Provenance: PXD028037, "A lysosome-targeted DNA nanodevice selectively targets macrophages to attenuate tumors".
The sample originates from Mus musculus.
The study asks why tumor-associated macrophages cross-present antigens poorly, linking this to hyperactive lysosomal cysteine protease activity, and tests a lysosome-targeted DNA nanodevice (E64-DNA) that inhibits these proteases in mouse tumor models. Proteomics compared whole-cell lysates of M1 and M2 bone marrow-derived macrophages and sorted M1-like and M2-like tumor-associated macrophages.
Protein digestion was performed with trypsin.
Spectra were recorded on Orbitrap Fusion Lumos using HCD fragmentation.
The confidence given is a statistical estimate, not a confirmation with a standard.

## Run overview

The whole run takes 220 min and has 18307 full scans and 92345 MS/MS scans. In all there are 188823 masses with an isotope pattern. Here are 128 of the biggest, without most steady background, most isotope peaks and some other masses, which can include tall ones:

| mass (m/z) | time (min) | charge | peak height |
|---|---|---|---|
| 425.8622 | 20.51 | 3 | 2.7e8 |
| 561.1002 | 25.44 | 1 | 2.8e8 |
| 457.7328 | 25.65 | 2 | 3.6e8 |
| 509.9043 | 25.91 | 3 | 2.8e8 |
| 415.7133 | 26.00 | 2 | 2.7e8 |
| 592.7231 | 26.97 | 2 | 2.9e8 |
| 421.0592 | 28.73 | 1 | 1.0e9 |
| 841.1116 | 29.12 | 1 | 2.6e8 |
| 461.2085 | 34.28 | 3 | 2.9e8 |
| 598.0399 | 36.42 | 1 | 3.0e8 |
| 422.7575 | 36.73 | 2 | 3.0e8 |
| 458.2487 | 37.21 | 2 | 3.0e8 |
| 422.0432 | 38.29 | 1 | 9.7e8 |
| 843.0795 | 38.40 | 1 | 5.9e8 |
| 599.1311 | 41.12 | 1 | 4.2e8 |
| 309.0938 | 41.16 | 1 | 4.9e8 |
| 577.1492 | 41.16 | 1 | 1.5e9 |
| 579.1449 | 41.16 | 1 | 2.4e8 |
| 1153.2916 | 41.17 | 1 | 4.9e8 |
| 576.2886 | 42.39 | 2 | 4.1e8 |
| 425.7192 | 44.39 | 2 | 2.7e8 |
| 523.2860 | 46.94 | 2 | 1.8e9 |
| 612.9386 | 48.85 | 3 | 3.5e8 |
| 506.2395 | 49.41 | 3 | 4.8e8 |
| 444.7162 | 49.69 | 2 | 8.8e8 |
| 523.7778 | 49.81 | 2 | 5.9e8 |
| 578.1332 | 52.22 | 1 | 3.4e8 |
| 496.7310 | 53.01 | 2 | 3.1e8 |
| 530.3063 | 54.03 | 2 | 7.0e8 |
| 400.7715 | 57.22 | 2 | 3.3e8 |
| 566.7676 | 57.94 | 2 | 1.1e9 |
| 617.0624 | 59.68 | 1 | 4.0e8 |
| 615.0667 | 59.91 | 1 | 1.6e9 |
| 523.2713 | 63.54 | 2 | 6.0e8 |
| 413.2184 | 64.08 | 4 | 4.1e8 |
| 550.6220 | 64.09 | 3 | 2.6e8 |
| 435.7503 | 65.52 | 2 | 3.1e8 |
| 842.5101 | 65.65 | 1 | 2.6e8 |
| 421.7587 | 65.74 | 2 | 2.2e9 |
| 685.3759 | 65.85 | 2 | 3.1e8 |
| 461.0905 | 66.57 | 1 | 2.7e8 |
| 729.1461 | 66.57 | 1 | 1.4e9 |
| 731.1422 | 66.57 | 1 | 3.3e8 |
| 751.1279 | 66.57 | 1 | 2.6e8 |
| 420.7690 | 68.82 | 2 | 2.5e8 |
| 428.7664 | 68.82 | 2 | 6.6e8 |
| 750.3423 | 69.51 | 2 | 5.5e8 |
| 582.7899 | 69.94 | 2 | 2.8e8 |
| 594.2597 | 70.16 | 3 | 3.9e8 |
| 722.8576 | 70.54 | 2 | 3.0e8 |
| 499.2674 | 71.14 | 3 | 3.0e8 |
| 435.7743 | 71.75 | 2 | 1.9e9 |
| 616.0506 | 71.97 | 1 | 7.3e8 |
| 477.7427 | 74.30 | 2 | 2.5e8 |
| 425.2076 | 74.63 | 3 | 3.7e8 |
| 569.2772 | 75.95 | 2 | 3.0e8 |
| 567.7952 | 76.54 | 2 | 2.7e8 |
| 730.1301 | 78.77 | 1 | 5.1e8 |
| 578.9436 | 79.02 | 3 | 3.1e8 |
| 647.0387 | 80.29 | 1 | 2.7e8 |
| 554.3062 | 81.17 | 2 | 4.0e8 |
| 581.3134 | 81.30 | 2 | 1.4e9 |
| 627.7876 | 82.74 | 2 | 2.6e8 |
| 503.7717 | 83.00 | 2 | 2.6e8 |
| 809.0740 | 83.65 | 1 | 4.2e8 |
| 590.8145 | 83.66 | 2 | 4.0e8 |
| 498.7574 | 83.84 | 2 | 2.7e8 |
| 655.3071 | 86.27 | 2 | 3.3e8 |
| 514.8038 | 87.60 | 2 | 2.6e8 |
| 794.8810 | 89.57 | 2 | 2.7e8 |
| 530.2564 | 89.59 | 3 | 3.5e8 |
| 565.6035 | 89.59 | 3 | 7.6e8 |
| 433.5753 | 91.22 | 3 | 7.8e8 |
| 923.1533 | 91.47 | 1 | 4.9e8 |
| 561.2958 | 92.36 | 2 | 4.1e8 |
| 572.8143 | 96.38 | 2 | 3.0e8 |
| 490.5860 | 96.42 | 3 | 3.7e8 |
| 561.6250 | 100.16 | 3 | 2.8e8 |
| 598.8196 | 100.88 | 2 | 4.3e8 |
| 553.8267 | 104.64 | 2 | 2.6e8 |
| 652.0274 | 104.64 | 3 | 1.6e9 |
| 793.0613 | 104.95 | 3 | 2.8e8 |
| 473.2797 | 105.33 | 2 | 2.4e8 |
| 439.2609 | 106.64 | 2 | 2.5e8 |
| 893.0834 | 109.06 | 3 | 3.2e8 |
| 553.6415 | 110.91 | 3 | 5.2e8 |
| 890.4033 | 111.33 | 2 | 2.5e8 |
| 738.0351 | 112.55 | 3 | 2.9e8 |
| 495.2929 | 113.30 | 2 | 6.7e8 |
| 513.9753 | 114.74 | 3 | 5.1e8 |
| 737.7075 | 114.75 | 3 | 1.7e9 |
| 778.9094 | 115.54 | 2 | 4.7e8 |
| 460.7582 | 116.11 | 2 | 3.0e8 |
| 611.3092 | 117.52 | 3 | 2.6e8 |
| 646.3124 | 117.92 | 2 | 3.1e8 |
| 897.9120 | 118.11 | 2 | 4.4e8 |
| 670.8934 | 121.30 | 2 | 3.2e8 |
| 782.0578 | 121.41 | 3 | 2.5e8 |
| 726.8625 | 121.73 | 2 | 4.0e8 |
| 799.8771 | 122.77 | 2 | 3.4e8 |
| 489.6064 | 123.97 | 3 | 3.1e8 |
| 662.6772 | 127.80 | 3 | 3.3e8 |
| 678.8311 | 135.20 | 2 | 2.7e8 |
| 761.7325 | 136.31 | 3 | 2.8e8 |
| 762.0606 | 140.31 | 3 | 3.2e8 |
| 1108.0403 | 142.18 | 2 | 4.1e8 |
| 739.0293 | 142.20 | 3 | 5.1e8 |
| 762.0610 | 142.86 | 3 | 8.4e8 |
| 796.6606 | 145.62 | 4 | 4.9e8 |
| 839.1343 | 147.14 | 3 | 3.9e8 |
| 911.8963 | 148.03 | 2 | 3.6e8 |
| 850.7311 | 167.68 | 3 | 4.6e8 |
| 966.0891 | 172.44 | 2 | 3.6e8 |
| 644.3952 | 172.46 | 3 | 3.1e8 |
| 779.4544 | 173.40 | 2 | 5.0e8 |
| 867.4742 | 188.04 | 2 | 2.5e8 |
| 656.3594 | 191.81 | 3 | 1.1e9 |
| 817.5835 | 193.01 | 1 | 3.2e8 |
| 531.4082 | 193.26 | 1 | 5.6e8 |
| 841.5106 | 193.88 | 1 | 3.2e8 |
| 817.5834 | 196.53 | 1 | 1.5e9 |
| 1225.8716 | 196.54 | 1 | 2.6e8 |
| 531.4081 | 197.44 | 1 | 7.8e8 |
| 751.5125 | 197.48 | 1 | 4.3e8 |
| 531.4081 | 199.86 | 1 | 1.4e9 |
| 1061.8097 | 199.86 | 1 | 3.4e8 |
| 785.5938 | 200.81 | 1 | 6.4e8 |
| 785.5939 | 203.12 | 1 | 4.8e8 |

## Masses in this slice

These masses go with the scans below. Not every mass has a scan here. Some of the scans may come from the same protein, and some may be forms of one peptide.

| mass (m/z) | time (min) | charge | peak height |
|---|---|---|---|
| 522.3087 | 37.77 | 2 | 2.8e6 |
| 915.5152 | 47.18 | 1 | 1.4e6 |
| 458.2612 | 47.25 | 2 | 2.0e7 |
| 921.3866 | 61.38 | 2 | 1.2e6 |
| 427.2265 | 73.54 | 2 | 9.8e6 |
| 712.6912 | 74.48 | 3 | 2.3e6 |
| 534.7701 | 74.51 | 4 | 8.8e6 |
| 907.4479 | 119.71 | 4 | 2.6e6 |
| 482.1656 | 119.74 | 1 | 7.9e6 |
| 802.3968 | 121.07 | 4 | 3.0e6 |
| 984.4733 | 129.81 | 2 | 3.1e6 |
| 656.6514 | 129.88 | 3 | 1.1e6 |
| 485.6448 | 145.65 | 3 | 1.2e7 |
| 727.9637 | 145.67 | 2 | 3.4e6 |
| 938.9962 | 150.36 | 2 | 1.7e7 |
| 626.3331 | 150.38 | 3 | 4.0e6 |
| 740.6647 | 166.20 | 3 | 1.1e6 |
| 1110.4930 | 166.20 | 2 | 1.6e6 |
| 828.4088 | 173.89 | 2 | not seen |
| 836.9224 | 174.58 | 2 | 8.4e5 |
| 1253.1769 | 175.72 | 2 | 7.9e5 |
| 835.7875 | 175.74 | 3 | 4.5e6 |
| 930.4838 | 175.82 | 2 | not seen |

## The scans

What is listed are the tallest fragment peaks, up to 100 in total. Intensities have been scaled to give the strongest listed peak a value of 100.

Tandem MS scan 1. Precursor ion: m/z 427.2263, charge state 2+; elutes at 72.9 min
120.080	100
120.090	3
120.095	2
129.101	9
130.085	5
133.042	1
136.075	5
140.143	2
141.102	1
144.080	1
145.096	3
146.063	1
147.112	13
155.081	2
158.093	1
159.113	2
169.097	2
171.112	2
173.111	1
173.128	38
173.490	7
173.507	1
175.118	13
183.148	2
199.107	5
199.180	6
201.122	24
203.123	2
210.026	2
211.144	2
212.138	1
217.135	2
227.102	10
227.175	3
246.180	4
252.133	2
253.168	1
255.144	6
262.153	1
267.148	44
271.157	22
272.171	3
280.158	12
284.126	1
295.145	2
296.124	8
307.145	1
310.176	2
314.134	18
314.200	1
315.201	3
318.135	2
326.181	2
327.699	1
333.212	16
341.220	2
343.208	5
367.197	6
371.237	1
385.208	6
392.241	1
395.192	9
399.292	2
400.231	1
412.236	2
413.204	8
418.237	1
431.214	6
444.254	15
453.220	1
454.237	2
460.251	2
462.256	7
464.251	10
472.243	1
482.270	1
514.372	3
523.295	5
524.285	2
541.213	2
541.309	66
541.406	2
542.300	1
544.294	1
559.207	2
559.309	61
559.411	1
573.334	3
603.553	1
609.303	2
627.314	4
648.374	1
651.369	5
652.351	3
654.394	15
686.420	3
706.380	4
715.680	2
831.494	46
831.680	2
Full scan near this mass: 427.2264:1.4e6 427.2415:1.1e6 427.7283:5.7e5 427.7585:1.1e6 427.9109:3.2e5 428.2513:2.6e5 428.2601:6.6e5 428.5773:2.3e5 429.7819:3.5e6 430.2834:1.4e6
Leading candidate: FFPESVK
Match probability: 99%
Source protein: von Willebrand factor A domain-containing protein 5A (Vwa5a, Q99KC8)
Assignments: {"120.080": "imm. F", "559.309": "y5", "267.148": "a2", "271.157": "y5-H2O^2", "314.134": "int. PES", "333.212": "y3", "444.254": "y4-H2O", "147.112": "y1", "280.158": "y5^2", "227.102": "int. PE", "129.101": "y1-H2O", "413.204": "int. PESV", "296.124": "int. PES-H2O", "462.256": "y4", "199.107": "int. PE-CO", "130.085": "y1-NH3", "706.380": "y6", "246.180": "y2", "315.201": "y3-H2O", "295.145": "b2"}

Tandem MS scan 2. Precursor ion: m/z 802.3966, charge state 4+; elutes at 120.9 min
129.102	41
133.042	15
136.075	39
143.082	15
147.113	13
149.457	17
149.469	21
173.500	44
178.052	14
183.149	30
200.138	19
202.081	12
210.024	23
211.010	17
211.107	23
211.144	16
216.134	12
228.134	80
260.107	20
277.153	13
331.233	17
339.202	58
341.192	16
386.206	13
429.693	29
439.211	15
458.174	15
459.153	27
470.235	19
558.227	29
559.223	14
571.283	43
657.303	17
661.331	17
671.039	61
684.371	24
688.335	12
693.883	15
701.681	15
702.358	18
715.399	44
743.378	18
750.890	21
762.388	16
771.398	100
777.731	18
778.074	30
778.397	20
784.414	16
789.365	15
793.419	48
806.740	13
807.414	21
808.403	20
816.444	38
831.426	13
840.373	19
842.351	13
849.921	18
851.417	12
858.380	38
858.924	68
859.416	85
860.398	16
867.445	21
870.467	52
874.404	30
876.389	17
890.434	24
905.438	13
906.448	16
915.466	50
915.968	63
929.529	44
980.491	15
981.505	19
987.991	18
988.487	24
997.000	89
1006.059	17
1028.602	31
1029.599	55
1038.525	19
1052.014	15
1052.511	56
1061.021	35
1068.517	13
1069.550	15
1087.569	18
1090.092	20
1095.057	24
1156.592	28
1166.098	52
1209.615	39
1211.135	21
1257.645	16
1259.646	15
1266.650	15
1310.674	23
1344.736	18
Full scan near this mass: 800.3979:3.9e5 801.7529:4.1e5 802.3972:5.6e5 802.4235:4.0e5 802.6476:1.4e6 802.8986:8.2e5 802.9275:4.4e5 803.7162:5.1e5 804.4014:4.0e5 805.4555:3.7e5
Leading candidate: VQSNC[Carbamidomethyl]SLSPIQYLTDDKTSAQVSLTEGHK
Match probability: 99%
Source protein: von Willebrand factor A domain-containing protein 5A (Vwa5a, Q99KC8)
Assignments: {"771.398": "y7", "997.000": "y18^2", "228.134": "b2", "858.924": "y16^2", "915.968": "y17^2 13C", "339.202": "int. PIQ", "1052.511": "y19-NH3^2", "1166.098": "y21^2", "870.467": "y8", "915.466": "y17^2", "571.283": "y5", "129.102": "y1-H2O", "136.075": "imm. Y", "1209.615": "y22^2", "858.380": "b8-H2O", "1061.021": "y19^2", "183.149": "int. PI-CO", "1156.592": "y11", "684.371": "y6", "988.487": "y18-NH3^2", "211.107": "b2-NH3", "750.890": "y14^2", "808.403": "y15^2", "200.138": "a2", "470.235": "y4", "981.505": "y9-NH3", "987.991": "y18-H2O^2", "777.731": "y21^3", "849.921": "y16-H2O^2", "876.389": "b8", "906.448": "y17-H2O^2", "341.192": "y3", "211.144": "int. PI", "1257.645": "y12", "789.365": "b7", "1052.014": "y19-H2O^2", "1069.550": "y10", "133.042": "imm. C(cam)", "147.113": "y1", "1068.517": "b10-H2O", "277.153": "int. YL", "386.206": "y7^2", "806.740": "y22^3", "202.081": "int. SN"}

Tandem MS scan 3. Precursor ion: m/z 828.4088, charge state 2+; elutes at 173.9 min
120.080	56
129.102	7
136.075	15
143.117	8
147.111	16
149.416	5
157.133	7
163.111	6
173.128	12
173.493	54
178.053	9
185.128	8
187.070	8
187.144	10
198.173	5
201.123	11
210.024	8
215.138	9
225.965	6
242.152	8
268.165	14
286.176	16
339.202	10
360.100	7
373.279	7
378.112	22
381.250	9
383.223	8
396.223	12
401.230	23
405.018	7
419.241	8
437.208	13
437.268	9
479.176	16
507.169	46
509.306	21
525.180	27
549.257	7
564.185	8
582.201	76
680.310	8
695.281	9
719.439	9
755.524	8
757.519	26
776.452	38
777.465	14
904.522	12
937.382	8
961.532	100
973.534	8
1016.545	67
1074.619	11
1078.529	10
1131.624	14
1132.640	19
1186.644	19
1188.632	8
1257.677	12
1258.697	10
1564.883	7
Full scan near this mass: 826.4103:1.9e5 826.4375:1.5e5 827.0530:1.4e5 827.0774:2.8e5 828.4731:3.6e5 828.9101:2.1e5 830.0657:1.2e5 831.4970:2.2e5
Leading candidate: C[Pyro-carbamidomethyl]FSFGIGQGASTSLIK
Match probability: 70%
Source protein: von Willebrand factor A domain-containing protein 5A (Vwa5a, Q99KC8), if the peptide is right
Assignments: {"961.532": "y10", "582.201": "b5", "120.080": "imm. F", "507.169": "b4-H2O", "776.452": "y8", "525.180": "b4", "378.112": "b3", "147.111": "y1", "1131.624": "y12", "173.128": "int. SL-CO", "904.522": "y9", "201.123": "int. SL", "1074.619": "y11", "719.439": "y7", "695.281": "b6", "564.185": "b5-H2O", "937.382": "b9", "373.279": "y3", "360.100": "b3-H2O", "129.102": "y1-H2O"}

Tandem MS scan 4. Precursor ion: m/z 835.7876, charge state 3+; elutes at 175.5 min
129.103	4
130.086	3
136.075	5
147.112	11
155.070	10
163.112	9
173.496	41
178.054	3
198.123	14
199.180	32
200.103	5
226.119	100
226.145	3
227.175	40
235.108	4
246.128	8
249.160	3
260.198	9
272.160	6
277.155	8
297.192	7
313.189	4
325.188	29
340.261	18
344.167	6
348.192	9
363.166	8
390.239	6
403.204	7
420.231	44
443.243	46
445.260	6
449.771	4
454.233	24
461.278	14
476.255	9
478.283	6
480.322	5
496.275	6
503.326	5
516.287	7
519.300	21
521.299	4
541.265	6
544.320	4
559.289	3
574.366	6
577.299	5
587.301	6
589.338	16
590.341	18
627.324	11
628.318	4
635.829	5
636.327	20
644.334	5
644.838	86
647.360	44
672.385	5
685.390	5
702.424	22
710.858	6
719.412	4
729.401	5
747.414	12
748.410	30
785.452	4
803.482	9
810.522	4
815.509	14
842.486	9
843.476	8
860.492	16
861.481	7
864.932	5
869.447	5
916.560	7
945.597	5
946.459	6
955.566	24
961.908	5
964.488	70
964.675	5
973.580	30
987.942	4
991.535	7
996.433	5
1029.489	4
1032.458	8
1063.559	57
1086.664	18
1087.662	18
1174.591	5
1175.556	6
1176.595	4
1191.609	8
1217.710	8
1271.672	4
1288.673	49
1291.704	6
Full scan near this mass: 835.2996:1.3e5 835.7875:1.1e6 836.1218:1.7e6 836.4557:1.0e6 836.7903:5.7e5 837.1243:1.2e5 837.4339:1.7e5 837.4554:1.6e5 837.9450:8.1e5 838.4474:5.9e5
Leading candidate: LIIYAQLTGLMPQVESTGAVC[Carbamidomethyl]LK
Match probability: 99%
Source protein: von Willebrand factor A domain-containing protein 5A (Vwa5a, Q99KC8)
Assignments: {"226.119": "int. PQ", "644.838": "y12^2", "964.488": "y9", "1063.559": "y10", "1288.673": "y12", "420.231": "y3", "647.360": "y6", "227.175": "b2", "199.180": "a2", "748.410": "y7", "973.580": "b9", "325.188": "int. PQV", "955.566": "b9-H2O", "454.233": "int. PQVE", "702.424": "b6", "519.300": "y4", "636.327": "y12-NH3^2", "1087.662": "b10 13C", "1086.664": "b10", "590.341": "y5", "340.261": "b3", "815.509": "b7", "461.278": "int. IIYA", "198.123": "int. PQ-CO", "147.112": "y1", "260.198": "y2", "476.255": "int. IYAQ", "348.192": "int. IYA", "1191.609": "y11", "363.166": "int. YAQ", "277.155": "int. IY", "1217.710": "b11", "916.560": "b8", "403.204": "y3-NH3", "390.239": "int. IIY", "574.366": "b5", "541.265": "int. PQVES", "272.160": "int. LTG", "587.301": "y11-H2O^2", "200.103": "int. AQ", "1174.591": "y11-NH3", "685.390": "b6-NH3", "136.075": "imm. Y", "635.829": "y12-H2O^2", "503.326": "b4", "313.189": "int. AQL", "235.108": "int. YA", "129.103": "y1-H2O", "130.086": "y1-NH3", "249.160": "int. IY-CO"}

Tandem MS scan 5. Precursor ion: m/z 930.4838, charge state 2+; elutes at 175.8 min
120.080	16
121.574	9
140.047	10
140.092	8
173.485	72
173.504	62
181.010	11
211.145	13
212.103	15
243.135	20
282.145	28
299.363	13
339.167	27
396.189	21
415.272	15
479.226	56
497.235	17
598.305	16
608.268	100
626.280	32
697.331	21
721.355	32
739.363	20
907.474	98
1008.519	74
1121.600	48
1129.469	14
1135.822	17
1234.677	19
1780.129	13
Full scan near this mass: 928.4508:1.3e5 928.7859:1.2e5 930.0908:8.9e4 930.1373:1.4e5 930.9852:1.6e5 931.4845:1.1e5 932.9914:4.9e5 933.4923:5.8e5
Leading candidate: AN[Ammonia-loss]LGGTEILTPLC[Carbamidomethyl]NIYK
Match probability: 70%
Source protein: von Willebrand factor A domain-containing protein 5A (Vwa5a, Q99KC8), if the peptide is right
Assignments: {"608.268": "b7-H2O", "907.474": "y7", "1008.519": "y8", "479.226": "b6-H2O", "1121.600": "y9", "721.355": "b8-H2O", "626.280": "b7", "282.145": "b3", "339.167": "b4", "697.331": "y5", "396.189": "b5", "739.363": "b8", "243.135": "int. EI", "1234.677": "y10", "497.235": "b6", "598.305": "int. PLC[Carbamidomethyl]NI", "211.145": "int. PL"}

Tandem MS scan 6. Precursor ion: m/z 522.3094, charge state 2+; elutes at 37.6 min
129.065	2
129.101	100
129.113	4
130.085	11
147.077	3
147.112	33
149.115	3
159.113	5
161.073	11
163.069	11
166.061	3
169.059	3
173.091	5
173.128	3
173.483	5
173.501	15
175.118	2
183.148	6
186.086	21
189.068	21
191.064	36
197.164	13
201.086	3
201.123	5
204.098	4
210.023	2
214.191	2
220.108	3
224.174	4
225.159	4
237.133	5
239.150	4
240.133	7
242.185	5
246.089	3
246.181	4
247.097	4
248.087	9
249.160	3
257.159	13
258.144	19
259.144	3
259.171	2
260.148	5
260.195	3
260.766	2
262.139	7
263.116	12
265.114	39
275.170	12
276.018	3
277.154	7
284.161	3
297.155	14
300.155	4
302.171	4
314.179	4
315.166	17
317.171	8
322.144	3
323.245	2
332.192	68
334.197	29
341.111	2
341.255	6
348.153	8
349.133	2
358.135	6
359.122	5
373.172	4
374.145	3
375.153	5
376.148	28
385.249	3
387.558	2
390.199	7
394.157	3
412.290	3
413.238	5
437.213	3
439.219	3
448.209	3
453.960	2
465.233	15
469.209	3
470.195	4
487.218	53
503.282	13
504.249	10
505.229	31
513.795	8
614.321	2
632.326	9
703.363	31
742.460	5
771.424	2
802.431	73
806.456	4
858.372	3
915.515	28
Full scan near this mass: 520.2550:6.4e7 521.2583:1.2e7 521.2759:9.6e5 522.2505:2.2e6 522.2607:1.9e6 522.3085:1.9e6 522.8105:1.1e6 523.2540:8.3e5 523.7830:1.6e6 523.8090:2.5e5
Leading candidate: KIVAELQDK
Match probability: 99%
Source protein: von Willebrand factor A domain-containing protein 5A (Vwa5a, Q99KC8)
Assignments: {"129.101": "y1-H2O", "802.431": "y7", "147.112": "y1", "703.363": "y6", "915.515": "y8", "503.282": "y4", "130.085": "y1-NH3", "632.326": "y5", "513.795": "p-NH3^2", "262.139": "y2", "390.199": "y3", "341.255": "b3", "413.238": "int. IVAE", "242.185": "b2", "373.172": "y3-NH3", "225.159": "b2-NH3", "224.174": "b2-H2O", "300.155": "int. VAE", "412.290": "b4", "614.321": "y5-H2O", "323.245": "b3-H2O", "214.191": "a2"}

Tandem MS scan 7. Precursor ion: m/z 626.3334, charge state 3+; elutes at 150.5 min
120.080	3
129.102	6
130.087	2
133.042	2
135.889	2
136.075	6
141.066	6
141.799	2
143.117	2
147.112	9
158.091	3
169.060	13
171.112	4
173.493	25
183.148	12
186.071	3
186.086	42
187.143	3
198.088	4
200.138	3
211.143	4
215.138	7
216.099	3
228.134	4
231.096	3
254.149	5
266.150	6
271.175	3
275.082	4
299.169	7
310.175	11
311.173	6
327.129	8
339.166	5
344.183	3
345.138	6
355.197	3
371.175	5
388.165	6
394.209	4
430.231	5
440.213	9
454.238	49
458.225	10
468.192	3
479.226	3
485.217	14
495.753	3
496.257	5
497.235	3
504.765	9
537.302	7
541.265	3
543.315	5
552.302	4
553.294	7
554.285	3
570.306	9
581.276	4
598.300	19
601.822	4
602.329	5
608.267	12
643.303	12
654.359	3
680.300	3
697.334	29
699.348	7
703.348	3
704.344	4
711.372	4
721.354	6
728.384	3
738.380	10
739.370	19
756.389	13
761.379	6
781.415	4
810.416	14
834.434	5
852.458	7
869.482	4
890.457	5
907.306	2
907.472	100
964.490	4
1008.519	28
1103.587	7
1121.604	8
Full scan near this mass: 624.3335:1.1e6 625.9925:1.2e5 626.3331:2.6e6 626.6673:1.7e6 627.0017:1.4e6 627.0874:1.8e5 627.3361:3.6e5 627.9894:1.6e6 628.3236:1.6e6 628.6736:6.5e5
Leading candidate: ANLGGTEILTPLC[Carbamidomethyl]NIYK
Match probability: 99%
Source protein: von Willebrand factor A domain-containing protein 5A (Vwa5a, Q99KC8)
Assignments: {"907.472": "y7", "454.238": "y7^2", "186.086": "b2", "697.334": "y5", "1008.519": "y8", "739.370": "b8-NH3", "598.300": "int. PLC[Carbamidomethyl]NI", "810.416": "y6", "485.217": "int. PLC[Carbamidomethyl]N", "756.389": "b8", "169.060": "b2-NH3", "643.303": "b7", "183.148": "int. PL-CO", "310.175": "y2", "738.380": "b8-H2O", "504.765": "y8^2", "147.112": "y1", "1121.604": "y9", "215.138": "int. LT", "852.458": "b9-NH3", "1103.587": "y9-H2O", "537.302": "y4", "299.169": "b3", "345.138": "int. GGTE", "136.075": "imm. Y", "388.165": "int. LC[Carbamidomethyl]N", "129.102": "y1-H2O", "371.175": "int. PLC[Carbamidomethyl]", "890.457": "y7-NH3", "496.257": "b6-H2O", "339.166": "b4-NH3", "171.112": "int. LG", "275.082": "int. C[Carbamidomethyl]N", "211.143": "int. PL", "198.088": "int. GGT-H2O", "869.482": "b9", "228.134": "int. NL", "552.302": "y9-H2O^2", "497.235": "b6-NH3", "158.091": "a2", "495.753": "y8-H2O^2", "271.175": "a3", "187.143": "int. LT-CO", "216.099": "int. GGT", "200.138": "int. NL-CO", "231.096": "int. TE", "680.300": "y5-NH3", "344.183": "int. TEI", "143.117": "int. LG-CO", "133.042": "imm. C(cam)", "130.087": "y1-NH3"}

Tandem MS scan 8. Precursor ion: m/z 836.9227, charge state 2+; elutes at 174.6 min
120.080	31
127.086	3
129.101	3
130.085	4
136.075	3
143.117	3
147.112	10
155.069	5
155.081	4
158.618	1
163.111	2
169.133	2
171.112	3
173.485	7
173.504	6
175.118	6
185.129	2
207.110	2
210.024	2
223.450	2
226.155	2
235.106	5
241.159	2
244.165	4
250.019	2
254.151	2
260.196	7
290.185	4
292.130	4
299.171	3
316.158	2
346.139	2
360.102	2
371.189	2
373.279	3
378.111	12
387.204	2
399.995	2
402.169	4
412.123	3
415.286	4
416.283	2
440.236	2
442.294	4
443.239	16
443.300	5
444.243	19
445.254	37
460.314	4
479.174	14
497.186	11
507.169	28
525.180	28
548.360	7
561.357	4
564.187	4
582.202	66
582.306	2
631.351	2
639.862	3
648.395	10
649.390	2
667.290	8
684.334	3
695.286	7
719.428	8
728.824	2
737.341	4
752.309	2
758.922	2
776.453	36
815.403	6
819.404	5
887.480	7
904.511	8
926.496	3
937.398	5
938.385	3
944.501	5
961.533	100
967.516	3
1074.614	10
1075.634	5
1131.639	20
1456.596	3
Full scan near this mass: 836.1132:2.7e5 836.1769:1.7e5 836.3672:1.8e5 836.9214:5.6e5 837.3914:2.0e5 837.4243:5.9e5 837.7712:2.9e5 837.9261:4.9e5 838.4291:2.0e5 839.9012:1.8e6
Leading candidate: C[Carbamidomethyl]FSFGIGQGASTSLIK
Match probability: 99%
Source protein: von Willebrand factor A domain-containing protein 5A (Vwa5a, Q99KC8)
Assignments: {"961.533": "y10", "776.453": "y8", "120.080": "imm. F", "1131.639": "y12", "444.243": "y9-NH3^2", "1074.614": "y11", "147.112": "y1", "648.395": "y6", "904.511": "y9", "719.428": "y7", "887.480": "y9-NH3", "260.196": "y2", "937.398": "b9-NH3", "944.501": "y10-NH3", "235.106": "int. FS", "561.357": "y5", "130.085": "y1-NH3", "292.130": "int. SFG", "460.314": "y4", "143.117": "int. GI-CO", "171.112": "int. GI", "639.862": "y13^2", "299.171": "int. IGQ", "373.279": "y3", "129.101": "y1-H2O", "631.351": "y13-NH3^2"}

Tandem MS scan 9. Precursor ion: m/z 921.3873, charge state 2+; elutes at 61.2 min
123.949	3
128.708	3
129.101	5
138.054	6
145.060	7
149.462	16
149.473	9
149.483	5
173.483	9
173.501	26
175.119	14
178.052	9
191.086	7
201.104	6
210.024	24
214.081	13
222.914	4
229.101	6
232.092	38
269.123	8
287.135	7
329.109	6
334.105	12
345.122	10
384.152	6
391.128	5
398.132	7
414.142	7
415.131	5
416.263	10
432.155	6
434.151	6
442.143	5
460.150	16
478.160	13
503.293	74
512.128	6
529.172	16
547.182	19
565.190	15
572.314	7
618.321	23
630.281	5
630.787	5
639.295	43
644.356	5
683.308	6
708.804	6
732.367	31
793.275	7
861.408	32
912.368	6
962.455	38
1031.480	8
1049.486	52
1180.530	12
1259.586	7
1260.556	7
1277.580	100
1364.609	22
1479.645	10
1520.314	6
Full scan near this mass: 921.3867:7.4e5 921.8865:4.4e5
Leading candidate: SGSMDSPMSTENN[Deamidated]SQLR
Match probability: 98%
Source protein: von Willebrand factor A domain-containing protein 5A (Vwa5a, Q99KC8)
Assignments: {"1277.580": "y11", "503.293": "y4", "1049.486": "y9", "639.295": "y11^2", "232.092": "b3", "962.455": "y8", "861.408": "y7", "732.367": "y6", "618.321": "y5", "1364.609": "y12", "547.182": "b6-H2O", "460.150": "b5-H2O", "565.190": "b6", "175.119": "y1", "478.160": "b5", "214.081": "b3-H2O", "334.105": "int. SMD", "1180.530": "y10", "1479.645": "y13", "345.122": "b4-H2O", "416.263": "y3", "1031.480": "y9-H2O", "1259.586": "y11-H2O", "793.275": "b8", "1260.556": "y11-NH3", "145.060": "b2", "201.104": "int. PM-CO", "229.101": "int. PM", "912.368": "p-H2O^2", "630.787": "y11-NH3^2", "630.281": "y11-H2O^2", "391.128": "int. GSMD"}

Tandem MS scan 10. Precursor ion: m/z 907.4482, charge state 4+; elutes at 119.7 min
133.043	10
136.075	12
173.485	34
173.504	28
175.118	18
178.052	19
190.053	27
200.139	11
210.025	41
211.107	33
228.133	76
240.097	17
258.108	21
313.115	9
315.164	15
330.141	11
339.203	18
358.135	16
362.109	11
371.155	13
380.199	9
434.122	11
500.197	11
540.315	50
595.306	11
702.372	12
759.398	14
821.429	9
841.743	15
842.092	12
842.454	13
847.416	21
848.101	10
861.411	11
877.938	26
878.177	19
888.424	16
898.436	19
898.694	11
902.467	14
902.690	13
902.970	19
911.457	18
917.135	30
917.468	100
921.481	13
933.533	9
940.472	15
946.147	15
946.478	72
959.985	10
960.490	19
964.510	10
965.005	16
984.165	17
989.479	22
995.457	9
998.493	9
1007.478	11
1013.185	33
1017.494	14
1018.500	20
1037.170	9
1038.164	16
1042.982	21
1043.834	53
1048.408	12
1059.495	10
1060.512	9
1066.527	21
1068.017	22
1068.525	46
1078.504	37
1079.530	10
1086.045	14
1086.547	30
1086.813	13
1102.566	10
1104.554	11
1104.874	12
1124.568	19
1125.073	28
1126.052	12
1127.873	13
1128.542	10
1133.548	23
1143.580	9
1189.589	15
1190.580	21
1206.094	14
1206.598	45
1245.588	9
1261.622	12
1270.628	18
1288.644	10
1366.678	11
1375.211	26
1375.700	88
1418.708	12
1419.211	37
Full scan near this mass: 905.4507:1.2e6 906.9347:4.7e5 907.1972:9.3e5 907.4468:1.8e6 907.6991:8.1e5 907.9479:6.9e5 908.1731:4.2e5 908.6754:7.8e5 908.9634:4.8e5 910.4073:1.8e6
Leading candidate: VQSNC[Carbamidomethyl]SLSPIQYLTDDKTSAQVSLTEGHKFDR with an M+2 precursor
Match probability: 98%
Source protein: von Willebrand factor A domain-containing protein 5A (Vwa5a, Q99KC8)
Assignments: {"917.468": "y24^3 13C", "228.133": "b2", "946.478": "y25^3 13C", "1068.525": "b10-H2O", "1206.598": "y21^2 13C", "1419.211": "y25^2 13C", "211.107": "b2-NH3", "917.135": "y24^3", "1125.073": "y20^2 13C", "1375.211": "y24^2", "1068.017": "y19^2", "989.479": "y8", "902.970": "y16^2 13C", "960.490": "y17^2 13C", "1124.568": "y20^2", "339.203": "int. PIQ", "175.118": "y1", "888.424": "y7", "315.164": "b3", "1189.589": "y10", "946.147": "y25^3", "1206.094": "y21^2", "902.467": "y16^2", "1017.494": "y18^2", "759.398": "y6", "902.690": "p-NH3^4", "1261.622": "y22-NH3^2", "702.372": "y5", "1418.708": "y25^2", "136.075": "imm. Y", "362.109": "int. SNC[Carbamidomethyl]", "330.141": "int. QSN", "200.139": "a2", "1366.678": "y24-NH3^2", "595.306": "y10^2", "959.985": "y17^2", "133.043": "imm. C(cam)", "1059.495": "y19-NH3^2", "1288.644": "y11", "1102.566": "y9", "1060.512": "b19-H2O^2", "380.199": "y6^2"}

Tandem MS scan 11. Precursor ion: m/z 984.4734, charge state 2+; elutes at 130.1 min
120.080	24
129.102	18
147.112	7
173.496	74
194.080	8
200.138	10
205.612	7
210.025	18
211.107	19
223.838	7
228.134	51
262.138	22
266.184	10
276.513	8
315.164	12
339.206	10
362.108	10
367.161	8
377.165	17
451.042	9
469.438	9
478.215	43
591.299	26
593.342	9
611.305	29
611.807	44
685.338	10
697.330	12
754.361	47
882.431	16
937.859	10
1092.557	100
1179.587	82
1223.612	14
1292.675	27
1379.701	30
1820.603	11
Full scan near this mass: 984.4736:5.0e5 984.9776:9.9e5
Leading candidate: VQSNC[Carbamidomethyl]SLSPIQYLTDDK
Match probability: 99%
Source protein: von Willebrand factor A domain-containing protein 5A (Vwa5a, Q99KC8)
Assignments: {"1092.557": "y9", "1179.587": "y10", "228.134": "b2", "754.361": "y6", "478.215": "y4", "1379.701": "y12", "1292.675": "y11", "591.299": "y5", "262.138": "y2", "211.107": "b2-NH3", "129.102": "y1-H2O", "377.165": "y3", "882.431": "y7", "315.164": "b3", "200.138": "a2", "147.112": "y1"}

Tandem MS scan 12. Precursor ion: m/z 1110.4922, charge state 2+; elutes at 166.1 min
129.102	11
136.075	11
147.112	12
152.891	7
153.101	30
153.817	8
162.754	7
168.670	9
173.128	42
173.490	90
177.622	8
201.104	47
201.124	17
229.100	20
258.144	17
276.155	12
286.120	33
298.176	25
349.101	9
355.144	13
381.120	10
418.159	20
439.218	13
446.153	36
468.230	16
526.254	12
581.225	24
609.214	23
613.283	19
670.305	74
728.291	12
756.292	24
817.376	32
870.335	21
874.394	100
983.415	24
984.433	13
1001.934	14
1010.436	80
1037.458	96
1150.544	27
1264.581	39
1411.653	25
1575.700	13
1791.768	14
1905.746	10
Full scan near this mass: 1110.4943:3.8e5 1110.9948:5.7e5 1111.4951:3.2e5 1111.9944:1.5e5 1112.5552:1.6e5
Leading candidate: SLPMGC[Carbamidomethyl]YFNIYGFGSSYEK
Match probability: 99%
Source protein: von Willebrand factor A domain-containing protein 5A (Vwa5a, Q99KC8)
Assignments: {"874.394": "y8", "1037.458": "y9", "1010.436": "y17^2", "670.305": "y6", "201.104": "int. PM-CO", "173.128": "a2", "1264.581": "y11", "446.153": "int. PMGC[Carbamidomethyl]", "286.120": "int. PMG", "817.376": "y7", "1150.544": "y10", "1411.653": "y12", "298.176": "b3", "609.214": "int. PMGC[Carbamidomethyl]Y", "229.100": "int. PM", "613.283": "y5", "258.144": "y2-H2O", "201.124": "b2", "468.230": "b5-H2O", "1791.768": "y15", "439.218": "y3", "526.254": "y4", "147.112": "y1", "276.155": "y2", "136.075": "imm. Y", "129.102": "y1-H2O", "381.120": "int. GC[Carbamidomethyl]Y", "349.101": "int. MGC[Carbamidomethyl]"}

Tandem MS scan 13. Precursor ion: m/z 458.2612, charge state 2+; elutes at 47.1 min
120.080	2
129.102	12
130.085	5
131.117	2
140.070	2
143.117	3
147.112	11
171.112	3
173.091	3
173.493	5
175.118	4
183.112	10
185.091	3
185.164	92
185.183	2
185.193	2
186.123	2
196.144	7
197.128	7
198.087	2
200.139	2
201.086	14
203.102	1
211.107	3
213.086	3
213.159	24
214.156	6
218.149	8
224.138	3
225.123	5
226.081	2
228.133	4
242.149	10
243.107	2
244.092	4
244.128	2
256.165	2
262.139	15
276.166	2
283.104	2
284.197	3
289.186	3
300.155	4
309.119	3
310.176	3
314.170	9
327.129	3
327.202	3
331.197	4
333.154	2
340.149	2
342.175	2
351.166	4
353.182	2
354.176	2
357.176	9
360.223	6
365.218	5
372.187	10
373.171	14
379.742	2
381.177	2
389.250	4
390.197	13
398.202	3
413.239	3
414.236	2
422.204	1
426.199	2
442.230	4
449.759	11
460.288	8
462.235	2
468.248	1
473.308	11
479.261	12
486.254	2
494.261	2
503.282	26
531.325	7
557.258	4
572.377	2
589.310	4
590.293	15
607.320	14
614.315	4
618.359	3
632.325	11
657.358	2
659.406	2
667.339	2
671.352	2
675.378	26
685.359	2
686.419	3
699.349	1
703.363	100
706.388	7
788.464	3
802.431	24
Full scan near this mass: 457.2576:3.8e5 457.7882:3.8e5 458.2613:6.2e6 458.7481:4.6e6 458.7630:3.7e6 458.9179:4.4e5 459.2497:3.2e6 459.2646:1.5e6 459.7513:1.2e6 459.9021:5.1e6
Against scan 6, this peptide measures about 128.10 Da lighter. Shared peaks include scan 6's y1, y2, y3, y4, y5, y6 and y7. Moved by the same mass: scan 6's b3 to 213.159 (b2 here), b4 to 284.197 (b3 here).
Leading candidate: IVAELQDK
Match probability: 99%
Source protein: von Willebrand factor A domain-containing protein 5A (Vwa5a, Q99KC8)
Assignments: {"703.363": "y6", "185.164": "a2", "503.282": "y4", "213.159": "b2", "802.431": "y7", "262.139": "y2", "201.086": "int. AE", "373.171": "y3-NH3", "390.197": "y3", "129.102": "y1-H2O", "147.112": "y1", "632.325": "y5", "372.187": "y3-H2O", "242.149": "int. LQ", "314.170": "int. AEL", "357.176": "int. LQD", "214.156": "int. LQ-CO", "130.085": "y1-NH3", "244.092": "int. QD", "442.230": "int. AELQ", "300.155": "int. VAE", "614.315": "y5-H2O", "171.112": "int. VA", "173.091": "int. AE-CO", "143.117": "int. VA-CO", "284.197": "b3", "413.239": "b4", "486.254": "y4-NH3", "244.128": "y2-H2O"}

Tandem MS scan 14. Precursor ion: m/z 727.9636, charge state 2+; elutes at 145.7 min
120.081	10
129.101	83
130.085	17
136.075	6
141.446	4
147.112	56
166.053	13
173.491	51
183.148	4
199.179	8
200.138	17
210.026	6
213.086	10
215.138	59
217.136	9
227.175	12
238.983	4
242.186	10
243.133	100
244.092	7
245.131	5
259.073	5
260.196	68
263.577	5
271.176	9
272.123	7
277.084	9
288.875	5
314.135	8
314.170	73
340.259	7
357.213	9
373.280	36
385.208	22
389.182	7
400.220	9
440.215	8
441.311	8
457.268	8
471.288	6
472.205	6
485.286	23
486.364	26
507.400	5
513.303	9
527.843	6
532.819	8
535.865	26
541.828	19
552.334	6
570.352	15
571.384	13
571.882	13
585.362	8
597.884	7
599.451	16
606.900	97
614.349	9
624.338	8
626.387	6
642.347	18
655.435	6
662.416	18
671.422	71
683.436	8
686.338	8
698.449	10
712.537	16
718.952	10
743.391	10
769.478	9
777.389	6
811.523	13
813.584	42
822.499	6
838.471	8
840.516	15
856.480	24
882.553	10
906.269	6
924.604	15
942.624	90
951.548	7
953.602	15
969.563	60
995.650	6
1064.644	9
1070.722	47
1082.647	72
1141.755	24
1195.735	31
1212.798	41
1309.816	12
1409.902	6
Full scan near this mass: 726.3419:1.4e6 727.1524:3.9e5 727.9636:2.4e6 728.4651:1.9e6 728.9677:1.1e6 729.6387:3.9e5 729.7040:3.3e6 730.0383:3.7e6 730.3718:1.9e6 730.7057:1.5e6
Leading candidate: IEAAKETLLLLLK
Match probability: 99%
Source protein: von Willebrand factor A domain-containing protein 5A (Vwa5a, Q99KC8)
Assignments: {"243.133": "b2", "606.900": "y11^2", "942.624": "y8", "129.101": "y1-H2O", "314.170": "b3", "1082.647": "b10", "671.422": "y12^2", "260.196": "y2", "969.563": "b9", "215.138": "a2", "147.112": "y1", "1070.722": "y9", "813.584": "y7", "1212.798": "y11", "373.280": "y3", "1195.735": "b11", "535.865": "y9^2", "486.364": "y4", "1141.755": "y10", "856.480": "b8", "485.286": "b9^2", "385.208": "b4", "541.828": "b10^2", "662.416": "y12-H2O^2", "642.347": "b6", "130.085": "y1-NH3", "200.138": "int. AK", "599.451": "y5", "712.537": "y6", "924.604": "y8-H2O", "571.882": "y10^2 13C", "571.384": "y10^2", "227.175": "int. LL", "718.952": "p-H2O^2", "743.391": "b7", "242.186": "y2-H2O", "614.349": "a6", "271.176": "int. AAK", "513.303": "b5", "357.213": "a4", "400.220": "int. EAAK", "1064.644": "b10-H2O", "532.819": "b10-H2O^2", "838.471": "b8-H2O", "624.338": "b6-H2O", "457.268": "int. ETLL", "441.311": "int. TLLL", "199.179": "int. LL-CO", "951.548": "b9-H2O", "272.123": "int. EAA", "340.259": "int. LLL"}

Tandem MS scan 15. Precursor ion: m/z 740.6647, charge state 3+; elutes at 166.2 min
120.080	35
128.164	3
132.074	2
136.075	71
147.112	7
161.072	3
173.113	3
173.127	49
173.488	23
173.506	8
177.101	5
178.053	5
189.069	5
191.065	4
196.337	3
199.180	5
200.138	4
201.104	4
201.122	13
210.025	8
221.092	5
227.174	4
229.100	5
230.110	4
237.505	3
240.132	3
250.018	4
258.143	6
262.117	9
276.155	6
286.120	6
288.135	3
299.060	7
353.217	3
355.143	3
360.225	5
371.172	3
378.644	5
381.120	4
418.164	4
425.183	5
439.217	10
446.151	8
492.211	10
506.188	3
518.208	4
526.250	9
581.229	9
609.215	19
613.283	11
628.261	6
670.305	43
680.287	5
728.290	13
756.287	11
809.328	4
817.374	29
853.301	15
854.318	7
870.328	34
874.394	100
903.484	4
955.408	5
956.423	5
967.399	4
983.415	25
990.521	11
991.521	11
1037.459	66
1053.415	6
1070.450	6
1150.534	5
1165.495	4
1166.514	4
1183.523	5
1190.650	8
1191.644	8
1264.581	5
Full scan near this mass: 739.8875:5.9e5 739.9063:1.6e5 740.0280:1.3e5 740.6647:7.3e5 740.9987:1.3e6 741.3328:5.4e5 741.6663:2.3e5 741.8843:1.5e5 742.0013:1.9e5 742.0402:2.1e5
Same neutral mass as scan 12, at another charge and at about the same time. Shared peaks include scan 12's y4, y5, y6, y7, y8, y9, y10 and y11.
Leading candidate: SLPMGC[Carbamidomethyl]YFNIYGFGSSYEK
Match probability: 99%
Source protein: von Willebrand factor A domain-containing protein 5A (Vwa5a, Q99KC8)
Assignments: {"874.394": "y8", "136.075": "imm. Y", "1037.459": "y9", "173.127": "a2", "670.305": "y6", "120.080": "imm. F", "817.374": "y7", "609.215": "int. PMGC[Carbamidomethyl]Y", "201.122": "b2", "756.287": "int. PMGC[Carbamidomethyl]YF", "613.283": "y5", "439.217": "y3", "262.117": "int. FN", "526.250": "y4", "446.151": "int. PMGC[Carbamidomethyl]", "147.112": "y1", "1053.415": "b9-NH3", "276.155": "y2", "628.261": "b6-H2O", "1070.450": "b9", "286.120": "int. PMG", "258.143": "y2-H2O", "221.092": "int. YG", "425.183": "int. YFN", "189.069": "int. MG", "1150.534": "y10", "1264.581": "y11", "1183.523": "b10", "229.100": "int. PM", "1165.495": "b10-H2O", "809.328": "b7", "381.120": "int. GC[Carbamidomethyl]Y", "201.104": "int. PM-CO", "1166.514": "b10-NH3", "161.072": "int. MG-CO"}

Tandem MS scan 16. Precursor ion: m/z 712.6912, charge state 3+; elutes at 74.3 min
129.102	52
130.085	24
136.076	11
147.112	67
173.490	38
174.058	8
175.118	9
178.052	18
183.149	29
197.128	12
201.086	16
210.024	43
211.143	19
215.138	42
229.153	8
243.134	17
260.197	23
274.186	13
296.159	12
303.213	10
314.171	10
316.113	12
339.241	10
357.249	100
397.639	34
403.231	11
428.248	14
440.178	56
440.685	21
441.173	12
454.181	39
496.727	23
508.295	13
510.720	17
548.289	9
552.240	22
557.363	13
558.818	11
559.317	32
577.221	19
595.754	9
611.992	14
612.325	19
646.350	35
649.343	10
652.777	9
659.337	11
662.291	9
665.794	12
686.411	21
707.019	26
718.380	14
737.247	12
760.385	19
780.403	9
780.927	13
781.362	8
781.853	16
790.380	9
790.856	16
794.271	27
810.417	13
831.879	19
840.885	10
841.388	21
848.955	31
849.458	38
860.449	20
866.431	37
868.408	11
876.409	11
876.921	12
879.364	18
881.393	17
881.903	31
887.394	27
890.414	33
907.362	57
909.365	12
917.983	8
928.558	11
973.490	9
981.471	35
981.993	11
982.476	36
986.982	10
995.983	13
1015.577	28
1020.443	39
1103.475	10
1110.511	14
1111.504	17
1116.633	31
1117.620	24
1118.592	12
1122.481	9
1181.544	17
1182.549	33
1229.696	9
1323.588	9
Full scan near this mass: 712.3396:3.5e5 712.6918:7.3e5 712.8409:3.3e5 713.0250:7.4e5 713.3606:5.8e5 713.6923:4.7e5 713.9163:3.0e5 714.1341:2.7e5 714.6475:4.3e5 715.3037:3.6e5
Leading candidate: [Acetyl]-MEHHC[Carbamidomethyl]GLITSNKETVPLK
Match probability: 99%
Source protein: von Willebrand factor A domain-containing protein 5A (Vwa5a, Q99KC8)
Assignments: {"357.249": "y3", "147.112": "y1", "907.362": "b7", "129.102": "y1-H2O", "215.138": "int. IT", "454.181": "b7^2", "1020.443": "b8", "849.458": "y15^2 13C", "397.639": "b6^2", "890.414": "b15^2", "881.903": "b15-NH3^2", "1116.633": "y10", "848.955": "y15^2", "183.149": "int. PL-CO", "1015.577": "y9", "794.271": "b6", "707.019": "p-NH3^3", "130.085": "y1-NH3", "260.197": "y2", "552.240": "b9-H2O^2", "686.411": "y6", "211.143": "int. PL", "612.325": "y16^3 13C", "577.221": "b4", "831.879": "b14-H2O^2", "879.364": "a7", "881.393": "b15-H2O^2", "510.720": "b8^2", "781.853": "b13-NH3^2", "611.992": "y16^3", "508.295": "y9^2", "557.363": "y5", "737.247": "b5", "197.128": "int. VP", "558.818": "y10^2", "928.558": "y8", "981.993": "y17^2", "840.885": "b14^2", "986.982": "b17-NH3^2", "1103.475": "b9-H2O", "339.241": "y3-H2O", "973.490": "y17-NH3^2", "595.754": "b10-H2O^2", "652.777": "b11-H2O^2", "1229.696": "y11", "174.058": "b1", "781.362": "b13-H2O^2"}
Probably co-isolated: ELAEDGYSGVEVR, charge 2, m/z 712.34; its peaks: y1 175.118, b2 243.134, y2 274.186, b3 314.171, y3 403.231, y5 559.317, y6 646.350, y8 866.431, y10 1110.511, y11 1181.544

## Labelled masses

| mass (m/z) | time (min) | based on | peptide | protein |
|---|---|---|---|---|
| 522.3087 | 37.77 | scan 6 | KIVAELQDK | Vwa5a |
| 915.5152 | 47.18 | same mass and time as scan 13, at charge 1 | IVAELQDK | Vwa5a |
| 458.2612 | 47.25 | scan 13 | IVAELQDK | Vwa5a |
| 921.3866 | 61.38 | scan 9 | SGSMDSPMSTENN[Deamidated]SQLR | Vwa5a |
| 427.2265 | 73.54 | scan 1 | FFPESVK | Vwa5a |
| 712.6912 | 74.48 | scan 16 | [Acetyl]-MEHHC[Carbamidomethyl]GLITSNKETVPLK | Vwa5a |
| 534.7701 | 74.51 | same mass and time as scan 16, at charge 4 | [Acetyl]-MEHHC[Carbamidomethyl]GLITSNKETVPLK | Vwa5a |
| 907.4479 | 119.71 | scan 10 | VQSNC[Carbamidomethyl]SLSPIQYLTDDKTSAQVSLTEGHKFDR with an M+2 precursor | Vwa5a |
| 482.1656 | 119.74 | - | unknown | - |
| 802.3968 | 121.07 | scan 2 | VQSNC[Carbamidomethyl]SLSPIQYLTDDKTSAQVSLTEGHK | Vwa5a |
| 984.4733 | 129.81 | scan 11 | VQSNC[Carbamidomethyl]SLSPIQYLTDDK | Vwa5a |
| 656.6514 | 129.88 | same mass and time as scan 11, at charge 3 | VQSNC[Carbamidomethyl]SLSPIQYLTDDK | Vwa5a |
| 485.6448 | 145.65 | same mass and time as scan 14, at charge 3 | IEAAKETLLLLLK | Vwa5a |
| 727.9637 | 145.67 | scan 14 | IEAAKETLLLLLK | Vwa5a |
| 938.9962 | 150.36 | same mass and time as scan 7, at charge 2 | ANLGGTEILTPLC[Carbamidomethyl]NIYK | Vwa5a |
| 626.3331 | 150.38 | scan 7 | ANLGGTEILTPLC[Carbamidomethyl]NIYK | Vwa5a |
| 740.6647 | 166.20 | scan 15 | SLPMGC[Carbamidomethyl]YFNIYGFGSSYEK | Vwa5a |
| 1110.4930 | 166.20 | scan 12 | SLPMGC[Carbamidomethyl]YFNIYGFGSSYEK | Vwa5a |
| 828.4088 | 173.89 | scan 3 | C[Pyro-carbamidomethyl]FSFGIGQGASTSLIK (uncertain) | Vwa5a, if the peptide is right |
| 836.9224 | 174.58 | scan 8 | C[Carbamidomethyl]FSFGIGQGASTSLIK | Vwa5a |
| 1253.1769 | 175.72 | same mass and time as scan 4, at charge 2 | LIIYAQLTGLMPQVESTGAVC[Carbamidomethyl]LK | Vwa5a |
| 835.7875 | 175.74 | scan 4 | LIIYAQLTGLMPQVESTGAVC[Carbamidomethyl]LK | Vwa5a |
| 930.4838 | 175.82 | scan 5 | AN[Ammonia-loss]LGGTEILTPLC[Carbamidomethyl]NIYK (uncertain) | Vwa5a, if the peptide is right |

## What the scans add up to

- Scans 1, 2, 4, 6, 7, 8, 9, 10, 11, 12, 13, 14, 15 and 16: 13 peptides of von Willebrand factor A domain-containing protein 5A (Vwa5a, Q99KC8). These scans cover residues 1-18, 72-80, 195-226, 289-344, 362-378, 416-431 and 497-519 of its 793 residues. Scans 3 and 5 may belong here too.